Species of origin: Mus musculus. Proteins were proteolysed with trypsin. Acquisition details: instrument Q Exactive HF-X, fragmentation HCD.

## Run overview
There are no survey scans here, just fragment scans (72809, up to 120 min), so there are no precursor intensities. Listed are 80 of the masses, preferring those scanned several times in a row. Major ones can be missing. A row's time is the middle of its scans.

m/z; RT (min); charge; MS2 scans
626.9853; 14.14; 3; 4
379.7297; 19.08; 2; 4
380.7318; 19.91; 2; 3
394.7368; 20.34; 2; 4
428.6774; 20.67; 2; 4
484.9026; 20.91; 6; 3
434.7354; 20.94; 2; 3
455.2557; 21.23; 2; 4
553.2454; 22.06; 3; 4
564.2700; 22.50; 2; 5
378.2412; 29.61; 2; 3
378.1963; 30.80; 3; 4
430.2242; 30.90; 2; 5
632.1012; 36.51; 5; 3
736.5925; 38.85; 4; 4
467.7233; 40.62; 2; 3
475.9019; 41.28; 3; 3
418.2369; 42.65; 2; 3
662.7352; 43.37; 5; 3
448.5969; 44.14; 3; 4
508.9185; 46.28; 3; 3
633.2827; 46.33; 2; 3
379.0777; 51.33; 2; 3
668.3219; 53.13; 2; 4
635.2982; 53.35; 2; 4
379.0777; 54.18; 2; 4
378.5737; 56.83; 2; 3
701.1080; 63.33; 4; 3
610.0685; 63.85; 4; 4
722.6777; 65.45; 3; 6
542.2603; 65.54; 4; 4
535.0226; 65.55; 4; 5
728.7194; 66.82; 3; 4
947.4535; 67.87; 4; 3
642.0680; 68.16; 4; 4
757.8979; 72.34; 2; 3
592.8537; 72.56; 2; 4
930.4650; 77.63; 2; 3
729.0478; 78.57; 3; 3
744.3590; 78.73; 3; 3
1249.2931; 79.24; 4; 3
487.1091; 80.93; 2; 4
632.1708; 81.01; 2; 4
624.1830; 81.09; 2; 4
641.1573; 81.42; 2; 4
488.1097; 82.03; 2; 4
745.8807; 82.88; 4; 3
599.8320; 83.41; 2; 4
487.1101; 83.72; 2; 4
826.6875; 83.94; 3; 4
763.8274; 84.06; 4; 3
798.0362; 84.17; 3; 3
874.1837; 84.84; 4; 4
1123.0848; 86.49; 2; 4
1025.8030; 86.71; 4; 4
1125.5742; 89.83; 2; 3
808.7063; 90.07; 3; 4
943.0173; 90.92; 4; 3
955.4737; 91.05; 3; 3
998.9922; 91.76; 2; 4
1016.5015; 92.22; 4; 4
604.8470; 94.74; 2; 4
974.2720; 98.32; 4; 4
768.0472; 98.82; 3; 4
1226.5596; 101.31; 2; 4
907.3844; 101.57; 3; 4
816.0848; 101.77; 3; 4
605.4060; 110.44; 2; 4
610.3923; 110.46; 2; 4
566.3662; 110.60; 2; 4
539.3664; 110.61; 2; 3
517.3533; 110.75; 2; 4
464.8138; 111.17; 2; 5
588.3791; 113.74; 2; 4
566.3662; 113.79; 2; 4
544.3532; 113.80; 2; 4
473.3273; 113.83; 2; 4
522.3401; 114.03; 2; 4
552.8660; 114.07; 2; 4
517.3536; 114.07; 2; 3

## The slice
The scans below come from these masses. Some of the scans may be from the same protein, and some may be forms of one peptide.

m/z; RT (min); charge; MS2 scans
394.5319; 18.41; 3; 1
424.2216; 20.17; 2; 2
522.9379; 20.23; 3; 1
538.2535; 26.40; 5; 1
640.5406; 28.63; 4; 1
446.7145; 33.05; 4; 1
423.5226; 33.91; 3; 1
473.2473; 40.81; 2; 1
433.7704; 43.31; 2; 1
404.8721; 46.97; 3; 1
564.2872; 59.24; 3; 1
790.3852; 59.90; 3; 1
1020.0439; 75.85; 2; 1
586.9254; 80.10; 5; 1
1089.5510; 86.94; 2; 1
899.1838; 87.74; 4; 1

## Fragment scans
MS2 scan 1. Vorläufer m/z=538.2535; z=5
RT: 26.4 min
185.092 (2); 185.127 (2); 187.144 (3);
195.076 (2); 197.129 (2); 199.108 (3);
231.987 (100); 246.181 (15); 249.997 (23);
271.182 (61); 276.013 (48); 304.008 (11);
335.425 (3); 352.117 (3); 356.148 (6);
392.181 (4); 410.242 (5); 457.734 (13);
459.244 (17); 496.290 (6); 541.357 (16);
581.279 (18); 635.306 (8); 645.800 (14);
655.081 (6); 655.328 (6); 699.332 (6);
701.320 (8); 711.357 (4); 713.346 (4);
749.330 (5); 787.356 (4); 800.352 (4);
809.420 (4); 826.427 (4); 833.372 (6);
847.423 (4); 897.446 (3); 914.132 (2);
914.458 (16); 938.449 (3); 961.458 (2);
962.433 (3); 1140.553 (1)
Labelled peaks: 271.182 is y4 2+; 356.148 is int EPE; 457.734 is b8 2+; 459.244 is y8 2+; 541.357 is y4; 581.279 is y10 2+; 635.306 is b11 2+; 645.800 is y11 2+; 699.332 is b12 2+; 701.320 is y12-NH3 2+; 914.458 is b8; 1140.553 is b10
Best hit: KAKEQEAEPEEQEEDSSSDPRLR (90%)
From: Microfibrillar-associated protein 1A (Mfap1a, C0HKD8)

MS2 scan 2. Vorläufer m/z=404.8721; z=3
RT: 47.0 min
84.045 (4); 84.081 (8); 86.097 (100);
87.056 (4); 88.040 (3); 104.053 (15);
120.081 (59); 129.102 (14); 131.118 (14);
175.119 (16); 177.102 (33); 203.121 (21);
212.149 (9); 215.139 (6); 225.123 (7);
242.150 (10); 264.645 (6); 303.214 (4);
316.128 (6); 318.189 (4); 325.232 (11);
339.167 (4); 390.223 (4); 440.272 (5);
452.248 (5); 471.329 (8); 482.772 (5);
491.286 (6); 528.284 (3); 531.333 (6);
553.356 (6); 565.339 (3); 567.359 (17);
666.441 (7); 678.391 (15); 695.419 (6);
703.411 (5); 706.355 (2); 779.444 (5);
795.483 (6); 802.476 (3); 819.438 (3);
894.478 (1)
Labelled peaks: 84.081 is imm K-NH3; 86.097 is imm L/I; 87.056 is imm N; 88.040 is imm D; 120.081 is imm F; 175.119 is y1; 177.102 is a2; 303.214 is y2; 390.223 is y6 2+; 531.333 is y4; 678.391 is y5; 779.444 is y6; 894.478 is y7
Best hit: GFNDTFDLKR (99%)
From: Putative transcription factor Ovo-like 1 (Ovol1, Q9WTJ2) (or a close relative)

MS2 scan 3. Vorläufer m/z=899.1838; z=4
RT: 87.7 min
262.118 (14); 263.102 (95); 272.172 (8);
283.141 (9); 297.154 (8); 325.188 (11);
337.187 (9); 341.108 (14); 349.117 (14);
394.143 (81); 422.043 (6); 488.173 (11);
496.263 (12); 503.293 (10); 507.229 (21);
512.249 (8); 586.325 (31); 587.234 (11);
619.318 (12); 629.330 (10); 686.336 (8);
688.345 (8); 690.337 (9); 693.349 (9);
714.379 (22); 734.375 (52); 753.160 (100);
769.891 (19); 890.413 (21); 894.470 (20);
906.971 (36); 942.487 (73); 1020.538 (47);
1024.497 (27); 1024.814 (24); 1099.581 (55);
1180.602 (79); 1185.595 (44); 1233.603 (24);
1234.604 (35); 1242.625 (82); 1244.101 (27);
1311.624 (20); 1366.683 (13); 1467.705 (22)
Labelled peaks: 262.118 is int NF; 263.102 is b2; 394.143 is b3; 507.229 is b4; 714.379 is y19 3+; 906.971 is y15 2+; 942.487 is y16 2+; 1020.538 is y18 2+; 1099.581 is y20 2+; 1185.595 is y22 2+; 1233.603 is y23-H2O 2+; 1242.625 is y23 2+
Best hit: DFMIQGGDFVNGDGTGVASIYRGPFADENFKLR (90%)
From: Peptidyl-prolyl cis-trans isomerase H (Ppih, Q9D868)

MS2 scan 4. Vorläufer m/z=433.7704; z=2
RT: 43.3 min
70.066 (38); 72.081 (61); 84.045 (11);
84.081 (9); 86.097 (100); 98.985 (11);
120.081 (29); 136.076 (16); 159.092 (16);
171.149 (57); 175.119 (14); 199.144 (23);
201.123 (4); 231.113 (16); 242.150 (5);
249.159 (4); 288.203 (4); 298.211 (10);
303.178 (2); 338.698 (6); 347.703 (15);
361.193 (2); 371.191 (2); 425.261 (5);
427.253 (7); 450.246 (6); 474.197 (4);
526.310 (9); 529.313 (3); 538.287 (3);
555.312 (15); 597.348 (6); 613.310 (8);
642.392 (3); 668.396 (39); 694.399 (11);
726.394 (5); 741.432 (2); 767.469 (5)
Labelled peaks: 72.081 is imm V; 84.045 is imm E-H2O; 86.097 is imm L/I; 171.149 is a2; 199.144 is b2; 242.150 is y2; 298.211 is int LLA; 371.191 is y3; 425.261 is prec-NH3 2+; 427.253 is int LLAE; 538.287 is y5-NH3; 555.312 is y5; 668.396 is y6; 767.469 is y7
Best hit: VVLLAEGR(+10) (50%) / VVILAEGR(+10) (50%)
I/L variants: identical fragment masses.
From: S-adenosylhomocysteine hydrolase-like protein 1 (Ahcyl1, Q80SW1) (or a close relative)

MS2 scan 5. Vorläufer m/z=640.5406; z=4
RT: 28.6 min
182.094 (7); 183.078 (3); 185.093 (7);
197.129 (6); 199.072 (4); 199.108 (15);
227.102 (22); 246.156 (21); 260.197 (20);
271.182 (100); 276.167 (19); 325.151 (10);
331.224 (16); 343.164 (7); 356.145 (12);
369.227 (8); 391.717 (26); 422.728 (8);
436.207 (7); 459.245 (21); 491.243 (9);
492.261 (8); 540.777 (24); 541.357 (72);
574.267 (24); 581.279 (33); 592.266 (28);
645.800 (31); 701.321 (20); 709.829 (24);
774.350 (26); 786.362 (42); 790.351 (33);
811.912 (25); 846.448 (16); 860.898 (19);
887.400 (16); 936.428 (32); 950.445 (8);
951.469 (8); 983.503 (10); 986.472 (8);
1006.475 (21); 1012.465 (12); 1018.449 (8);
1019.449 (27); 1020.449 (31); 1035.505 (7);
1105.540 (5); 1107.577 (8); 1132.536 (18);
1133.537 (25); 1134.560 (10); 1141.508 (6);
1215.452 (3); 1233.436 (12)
Relative to scan 1, this peptide measures about 128.10 Da lighter. Shared peaks include scan 1's y4, y4 2+, y8 2+, y10 2+ and y11 2+. Moved by the same mass: scan 1's b8 to 786.362 (b7 here), b10 to 1012.465 (b9 here).
Labelled peaks: 271.182 is y4 2+; 356.145 is int EPE; 459.245 is y8 2+; 541.357 is y4; 581.279 is y10 2+; 645.800 is y11 2+; 701.321 is y12-NH3 2+; 709.829 is y12 2+; 774.350 is y13 2+; 786.362 is b7; 887.400 is y15 2+; 1012.465 is b9; 1141.508 is b10
Best hit: AKEQEAEPEEQEEDSSSDPRLR (90%)
From: Microfibrillar-associated protein 1A (Mfap1a, C0HKD8)

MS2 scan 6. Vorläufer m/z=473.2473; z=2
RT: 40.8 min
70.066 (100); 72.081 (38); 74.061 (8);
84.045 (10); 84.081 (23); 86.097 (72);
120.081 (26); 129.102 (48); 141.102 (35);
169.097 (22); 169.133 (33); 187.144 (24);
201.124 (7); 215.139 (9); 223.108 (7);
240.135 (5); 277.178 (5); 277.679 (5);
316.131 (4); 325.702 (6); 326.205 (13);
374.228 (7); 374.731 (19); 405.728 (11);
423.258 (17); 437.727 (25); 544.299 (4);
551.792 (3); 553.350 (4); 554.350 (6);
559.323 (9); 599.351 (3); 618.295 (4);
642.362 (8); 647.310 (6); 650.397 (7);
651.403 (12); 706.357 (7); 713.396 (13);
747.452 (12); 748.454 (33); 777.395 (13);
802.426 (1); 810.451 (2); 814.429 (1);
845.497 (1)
Labelled peaks: 70.066 is imm P; 86.097 is imm L/I; 120.081 is imm F; 141.102 is a2; 169.097 is b2; 240.135 is b3; 316.131 is int PAM(ox); 405.728 is y7-CH4SO 2+; 437.727 is y7 2+; 559.323 is y4; 642.362 is y5-CH4SO; 706.357 is y5; 713.396 is y6-CH4SO; 777.395 is y6; 810.451 is y7-CH4SO
Best hit: APAM(ox)FNIR(+10) (35%) / anything else (65%)
From: Small ribosomal subunit protein eS1 (Rps3a, P97351), if the peptide is right

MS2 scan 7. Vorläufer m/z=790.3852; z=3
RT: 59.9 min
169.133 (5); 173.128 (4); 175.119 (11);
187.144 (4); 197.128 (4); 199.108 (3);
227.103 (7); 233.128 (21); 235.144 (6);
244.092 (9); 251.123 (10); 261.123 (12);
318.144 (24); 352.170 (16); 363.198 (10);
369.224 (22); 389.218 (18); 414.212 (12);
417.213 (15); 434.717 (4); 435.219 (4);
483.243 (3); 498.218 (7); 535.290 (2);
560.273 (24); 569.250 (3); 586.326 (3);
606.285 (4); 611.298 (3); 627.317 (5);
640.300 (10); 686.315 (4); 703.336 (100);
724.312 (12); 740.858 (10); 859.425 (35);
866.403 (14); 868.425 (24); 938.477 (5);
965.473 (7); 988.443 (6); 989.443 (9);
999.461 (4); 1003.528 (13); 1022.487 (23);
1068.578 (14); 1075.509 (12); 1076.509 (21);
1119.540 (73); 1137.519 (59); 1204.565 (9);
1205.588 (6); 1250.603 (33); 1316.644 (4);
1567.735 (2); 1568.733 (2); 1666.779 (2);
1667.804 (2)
Labelled peaks: 169.133 is int VP-CO; 175.119 is y1; 197.128 is int VP; 199.108 is int PE-CO; 227.103 is int PE; 233.128 is int PY-CO; 244.092 is int QD; 261.123 is int PY; 318.144 is int PYG; 352.170 is y6 2+; 363.198 is y3; 414.212 is b3; 417.213 is int PYGV; 483.243 is b8 2+; 498.218 is int PEVGD; 560.273 is y10 2+; 606.285 is y5; 611.298 is int PEVGDI; 640.300 is b5; 686.315 is y6-NH3; 703.336 is y6; 859.425 is y8; 866.403 is b7; 965.473 is b8; 1022.487 is b9; 1119.540 is y10; 1137.519 is b10; 1250.603 is b11; 1567.735 is b14; 1568.733 is b14 isotope
Best hit: IYHPEPEVGDIPYGVPQDSTR (99%)
From: Zinc finger and SCAN domain containing protein 4C (Zscan4c, Q80VJ6) (or a close relative)

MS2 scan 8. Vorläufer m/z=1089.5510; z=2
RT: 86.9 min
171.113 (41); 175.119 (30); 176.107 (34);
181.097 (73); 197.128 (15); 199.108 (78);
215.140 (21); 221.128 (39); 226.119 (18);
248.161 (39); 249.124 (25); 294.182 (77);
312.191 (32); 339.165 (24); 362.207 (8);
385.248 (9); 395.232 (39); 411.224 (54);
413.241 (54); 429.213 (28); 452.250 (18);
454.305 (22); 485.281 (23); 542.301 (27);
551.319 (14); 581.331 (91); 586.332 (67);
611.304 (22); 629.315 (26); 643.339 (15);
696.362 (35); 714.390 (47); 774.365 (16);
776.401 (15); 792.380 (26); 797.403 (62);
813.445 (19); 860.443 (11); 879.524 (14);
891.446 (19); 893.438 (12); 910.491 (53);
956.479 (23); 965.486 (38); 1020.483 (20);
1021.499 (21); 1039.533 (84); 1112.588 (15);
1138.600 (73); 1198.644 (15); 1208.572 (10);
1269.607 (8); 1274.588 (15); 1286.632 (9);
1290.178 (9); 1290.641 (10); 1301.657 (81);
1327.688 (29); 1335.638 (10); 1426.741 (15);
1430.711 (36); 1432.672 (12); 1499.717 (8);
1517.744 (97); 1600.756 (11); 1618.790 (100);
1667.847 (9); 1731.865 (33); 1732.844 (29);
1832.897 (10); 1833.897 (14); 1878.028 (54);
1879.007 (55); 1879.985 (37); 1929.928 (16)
Labelled peaks: 171.113 is int GL; 181.097 is int TP-H2O; 197.128 is int TL-H2O; 199.108 is int TP; 215.140 is int TL; 221.128 is a2; 248.161 is y2; 249.124 is b2; 294.182 is int PTL-H2O; 312.191 is int PTL; 411.224 is y3; 413.241 is int TPTL; 429.213 is b4-H2O; 542.301 is b5-H2O; 581.331 is y5; 629.315 is int PTLTSE; 643.339 is b6-H2O; 696.362 is y6; 797.403 is y7; 910.491 is y8; 956.479 is y17-H2O 2+; 965.486 is y17 2+; 1039.533 is y9; 1138.600 is y10; 1301.657 is y11; 1430.711 is y12; 1499.717 is y13-H2O; 1517.744 is y13; 1600.756 is y14-H2O; 1618.790 is y14; 1731.865 is y15; 1832.897 is y16; 1833.897 is y16 isotope
Best hit: FTPTLTSEYVELTDGLYTK (99%)
From: Polynucleotide 5'-hydroxyl-kinase NOL9 (Nol9, Q3TZX8)

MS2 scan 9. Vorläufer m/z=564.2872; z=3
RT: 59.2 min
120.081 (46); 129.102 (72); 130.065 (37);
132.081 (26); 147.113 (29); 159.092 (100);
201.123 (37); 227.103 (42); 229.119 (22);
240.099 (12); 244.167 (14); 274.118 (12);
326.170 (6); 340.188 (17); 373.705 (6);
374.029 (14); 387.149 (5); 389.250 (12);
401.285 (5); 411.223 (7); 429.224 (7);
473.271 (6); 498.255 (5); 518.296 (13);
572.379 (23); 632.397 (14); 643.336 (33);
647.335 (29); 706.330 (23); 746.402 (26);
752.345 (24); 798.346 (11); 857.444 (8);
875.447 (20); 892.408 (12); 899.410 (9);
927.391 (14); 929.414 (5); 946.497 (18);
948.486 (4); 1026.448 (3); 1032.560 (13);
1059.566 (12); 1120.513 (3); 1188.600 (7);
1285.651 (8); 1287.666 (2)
Labelled peaks: no ion series assigned
Best hit: unidentified

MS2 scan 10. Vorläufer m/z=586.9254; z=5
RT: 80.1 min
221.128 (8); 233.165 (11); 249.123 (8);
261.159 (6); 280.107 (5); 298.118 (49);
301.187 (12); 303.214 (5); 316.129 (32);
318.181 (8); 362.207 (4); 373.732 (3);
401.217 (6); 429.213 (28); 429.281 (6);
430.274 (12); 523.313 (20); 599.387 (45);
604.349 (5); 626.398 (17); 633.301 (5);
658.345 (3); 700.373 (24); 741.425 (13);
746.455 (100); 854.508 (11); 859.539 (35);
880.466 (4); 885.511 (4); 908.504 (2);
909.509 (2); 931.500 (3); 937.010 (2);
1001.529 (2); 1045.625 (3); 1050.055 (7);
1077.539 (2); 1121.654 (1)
Labelled peaks: 233.165 is a2; 261.159 is b2; 303.214 is y2; 362.207 is b3; 604.349 is b5-H2O; 658.345 is y5; 700.373 is y17 3+; 880.466 is y14 2+; 885.511 is y7; 937.010 is y15 2+; 1001.529 is y16 2+; 1050.055 is y17 2+
Best hit: LFTFLPLPEIDHIMQLHVKEPEKR (90%)
From: Tyrosine--tRNA ligase, mitochondrial (Yars2, Q8BYL4)

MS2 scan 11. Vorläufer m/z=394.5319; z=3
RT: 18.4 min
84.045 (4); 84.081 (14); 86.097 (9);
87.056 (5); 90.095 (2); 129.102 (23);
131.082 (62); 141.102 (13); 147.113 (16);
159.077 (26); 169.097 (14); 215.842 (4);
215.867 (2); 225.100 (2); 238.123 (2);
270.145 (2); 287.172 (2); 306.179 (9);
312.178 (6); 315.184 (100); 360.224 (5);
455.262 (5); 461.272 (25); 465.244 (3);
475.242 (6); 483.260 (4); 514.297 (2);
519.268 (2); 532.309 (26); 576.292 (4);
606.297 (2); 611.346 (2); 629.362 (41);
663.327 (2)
Labelled peaks: 84.045 is imm Q-NH3; 238.123 is y3 2+; 312.178 is y2; 475.242 is y3; 519.268 is b4; 576.292 is y4; 606.297 is b5; 663.327 is y5
Best hit: FRQSSTYHR (90%)
From: Zinc finger and SCAN domain containing protein 4C (Zscan4c, Q80VJ6) (or a close relative)

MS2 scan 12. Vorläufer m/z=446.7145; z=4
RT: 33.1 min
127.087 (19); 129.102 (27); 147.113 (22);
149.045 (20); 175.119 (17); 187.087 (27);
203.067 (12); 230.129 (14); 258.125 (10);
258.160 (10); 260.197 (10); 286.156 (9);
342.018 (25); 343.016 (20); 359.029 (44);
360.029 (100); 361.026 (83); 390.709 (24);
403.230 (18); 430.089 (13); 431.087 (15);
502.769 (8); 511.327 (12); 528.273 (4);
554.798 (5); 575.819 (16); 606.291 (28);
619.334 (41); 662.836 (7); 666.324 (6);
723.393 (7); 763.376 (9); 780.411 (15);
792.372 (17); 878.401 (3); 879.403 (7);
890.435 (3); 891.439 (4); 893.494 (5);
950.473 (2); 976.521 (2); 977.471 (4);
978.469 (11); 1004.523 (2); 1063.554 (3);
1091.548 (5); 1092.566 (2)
Labelled peaks: 175.119 is y1; 230.129 is a2; 258.125 is b2; 390.709 is y7 2+; 502.769 is y9-NH3 2+; 554.798 is y10 2+; 662.836 is y12 2+; 723.393 is y6; 780.411 is y7; 893.494 is y8; 1004.523 is y9-NH3; 1091.548 is y10-NH3
Best hit: AWSDDTSQLGPDKHAR (90%)
From: General transcription factor IIH subunit 4 (Gtf2h4, O70422)

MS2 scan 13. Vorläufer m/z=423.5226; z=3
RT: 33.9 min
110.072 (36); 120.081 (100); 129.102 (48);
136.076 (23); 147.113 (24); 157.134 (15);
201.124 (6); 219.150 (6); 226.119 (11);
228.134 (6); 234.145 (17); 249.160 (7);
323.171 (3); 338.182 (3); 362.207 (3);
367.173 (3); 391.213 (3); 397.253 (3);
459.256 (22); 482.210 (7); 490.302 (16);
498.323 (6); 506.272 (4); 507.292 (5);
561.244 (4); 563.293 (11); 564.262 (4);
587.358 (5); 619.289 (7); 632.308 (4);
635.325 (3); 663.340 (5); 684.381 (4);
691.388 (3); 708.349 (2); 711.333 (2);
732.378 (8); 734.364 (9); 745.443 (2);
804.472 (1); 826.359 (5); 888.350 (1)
Labelled peaks: 110.072 is imm H; 120.081 is imm F; 129.102 is y1-H2O; 147.113 is y1; 234.145 is y2; 482.210 is y8 2+; 561.244 is y10 2+; 564.262 is y5; 711.333 is y6; 826.359 is y7
Best hit: FSAHDFTNDSK (99%)
From: RecQ-mediated genome instability protein 1 (Rmi1, Q9D4G9)

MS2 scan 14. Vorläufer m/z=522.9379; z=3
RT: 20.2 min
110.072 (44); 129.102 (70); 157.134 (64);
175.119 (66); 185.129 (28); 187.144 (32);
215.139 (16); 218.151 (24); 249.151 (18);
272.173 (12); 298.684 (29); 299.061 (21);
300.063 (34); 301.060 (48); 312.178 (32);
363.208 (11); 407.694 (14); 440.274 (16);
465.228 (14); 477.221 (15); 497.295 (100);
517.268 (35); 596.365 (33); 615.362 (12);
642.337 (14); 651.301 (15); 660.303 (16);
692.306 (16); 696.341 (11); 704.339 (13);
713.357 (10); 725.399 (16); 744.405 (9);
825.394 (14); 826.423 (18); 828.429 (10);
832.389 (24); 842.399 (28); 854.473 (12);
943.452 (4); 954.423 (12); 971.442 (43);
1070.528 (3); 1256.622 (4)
Labelled peaks: 110.072 is imm H; 175.119 is y1; 249.151 is y4 2+; 298.684 is y5 2+; 312.178 is y2; 363.208 is y6 2+; 440.274 is y3; 477.221 is b8-H2O 2+; 497.295 is y4; 596.365 is y5; 713.357 is b6; 725.399 is y6; 842.399 is b7; 943.452 is a8; 954.423 is b8-NH3; 971.442 is b8
Best hit: QLREEGEEVGKHR (99%)
From: Coiled-coil domain-containing protein 12 (Ccdc12, Q8R344)

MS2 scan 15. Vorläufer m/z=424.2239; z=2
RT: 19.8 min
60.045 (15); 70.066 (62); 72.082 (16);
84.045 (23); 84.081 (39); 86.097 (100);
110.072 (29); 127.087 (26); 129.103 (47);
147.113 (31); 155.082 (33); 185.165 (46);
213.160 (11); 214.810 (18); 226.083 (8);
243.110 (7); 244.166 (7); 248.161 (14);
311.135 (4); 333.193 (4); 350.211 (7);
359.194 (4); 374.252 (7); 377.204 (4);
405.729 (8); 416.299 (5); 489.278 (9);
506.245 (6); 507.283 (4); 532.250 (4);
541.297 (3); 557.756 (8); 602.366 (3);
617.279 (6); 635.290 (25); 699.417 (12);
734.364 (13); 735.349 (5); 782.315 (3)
Labelled peaks: 72.082 is imm V; 84.045 is imm E-H2O; 84.081 is imm K-NH3; 86.097 is imm L/I; 129.103 is y1-H2O; 147.113 is y1; 185.165 is a2; 213.160 is b2; 248.161 is y2; 359.194 is y3-H2O; 377.204 is y3; 506.245 is y4; 617.279 is y5-H2O; 635.290 is y5; 734.364 is y6
Best hit: IVEEETK (99%)
From: Microfibrillar-associated protein 1A (Mfap1a, C0HKD8)

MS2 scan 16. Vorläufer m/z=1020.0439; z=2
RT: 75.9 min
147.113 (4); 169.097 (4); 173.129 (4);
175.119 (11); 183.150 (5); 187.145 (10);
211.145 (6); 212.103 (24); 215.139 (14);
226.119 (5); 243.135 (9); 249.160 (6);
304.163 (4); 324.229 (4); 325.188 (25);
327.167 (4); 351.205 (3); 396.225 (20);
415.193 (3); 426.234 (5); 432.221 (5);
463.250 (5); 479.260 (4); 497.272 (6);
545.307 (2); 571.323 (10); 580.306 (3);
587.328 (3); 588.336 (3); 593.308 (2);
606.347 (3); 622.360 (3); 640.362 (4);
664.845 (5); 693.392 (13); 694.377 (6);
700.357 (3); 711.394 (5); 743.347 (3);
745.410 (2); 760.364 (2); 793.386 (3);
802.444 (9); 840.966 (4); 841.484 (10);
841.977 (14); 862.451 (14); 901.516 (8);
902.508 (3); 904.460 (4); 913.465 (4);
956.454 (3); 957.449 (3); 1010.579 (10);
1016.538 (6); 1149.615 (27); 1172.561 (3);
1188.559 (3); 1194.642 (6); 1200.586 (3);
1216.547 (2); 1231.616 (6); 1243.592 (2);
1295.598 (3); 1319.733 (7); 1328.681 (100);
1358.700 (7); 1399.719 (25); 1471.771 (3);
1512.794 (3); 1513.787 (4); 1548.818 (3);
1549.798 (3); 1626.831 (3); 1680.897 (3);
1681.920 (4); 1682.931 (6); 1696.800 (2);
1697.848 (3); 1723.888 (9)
Labelled peaks: 169.097 is int AP; 175.119 is y1; 187.145 is a2; 212.103 is int PN; 215.139 is b2; 304.163 is y2; 325.188 is int PNL; 396.225 is int PNLA; 415.193 is y3-NH3; 426.234 is int LTPN; 432.221 is y3; 545.307 is y4; 580.306 is int PNLAPS; 622.360 is b6-H2O; 640.362 is b6; 664.845 is y12 2+; 693.392 is b7-H2O; 694.377 is b7-NH3; 700.357 is y13 2+; 711.394 is b7; 745.410 is y6; 802.444 is y7; 862.451 is y16 2+; 901.516 is y8; 904.460 is y17-NH3 2+; 1016.538 is y9; 1231.616 is y11; 1328.681 is y12; 1399.719 is y13; 1512.794 is y14; 1513.787 is y14 isotope; 1626.831 is y15; 1723.888 is y16
Best hit: TLTPNLAPSQDVGSLLQER (99%)
From: Proline-rich protein 14 (Prr14, Q7TPN9)

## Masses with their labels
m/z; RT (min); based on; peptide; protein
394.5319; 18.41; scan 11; FRQSSTYHR; Zscan4c (or a close relative)
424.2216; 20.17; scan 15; IVEEETK; Mfap1a
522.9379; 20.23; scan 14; QLREEGEEVGKHR; Ccdc12
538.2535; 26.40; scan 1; KAKEQEAEPEEQEEDSSSDPRLR; Mfap1a
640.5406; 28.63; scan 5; AKEQEAEPEEQEEDSSSDPRLR; Mfap1a
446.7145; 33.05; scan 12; AWSDDTSQLGPDKHAR; Gtf2h4
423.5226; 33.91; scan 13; FSAHDFTNDSK; Rmi1
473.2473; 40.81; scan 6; APAM(ox)FNIR(+10) (only a guess); Rps3a, if the peptide is right
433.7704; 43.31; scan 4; VVLLAEGR(+10) (I or L uncertain); Ahcyl1 (or a close relative)
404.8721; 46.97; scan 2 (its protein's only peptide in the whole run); GFNDTFDLKR; Ovol1 (or a close relative) (rests on one peptide)
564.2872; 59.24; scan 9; unknown; -
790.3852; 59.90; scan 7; IYHPEPEVGDIPYGVPQDSTR; Zscan4c (or a close relative)
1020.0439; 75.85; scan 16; TLTPNLAPSQDVGSLLQER; Prr14
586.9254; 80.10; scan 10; LFTFLPLPEIDHIMQLHVKEPEKR; Yars2
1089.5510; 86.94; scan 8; FTPTLTSEYVELTDGLYTK; Nol9
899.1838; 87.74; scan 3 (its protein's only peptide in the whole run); DFMIQGGDFVNGDGTGVASIYRGPFADENFKLR; Ppih (rests on one peptide)

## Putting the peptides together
- Scans 1, 5 and 15: 3 peptides of Microfibrillar-associated protein 1A (Mfap1a, C0HKD8). These scans cover residues 65-87 and 243-249 of its 439 residues.
- Scans 7 and 11: 2 peptides of Zinc finger and SCAN domain containing protein 4C (Zscan4c, Q80VJ6). These scans cover residues 309-329 and 489-497 of its 506 residues. Each could also come from a close relative.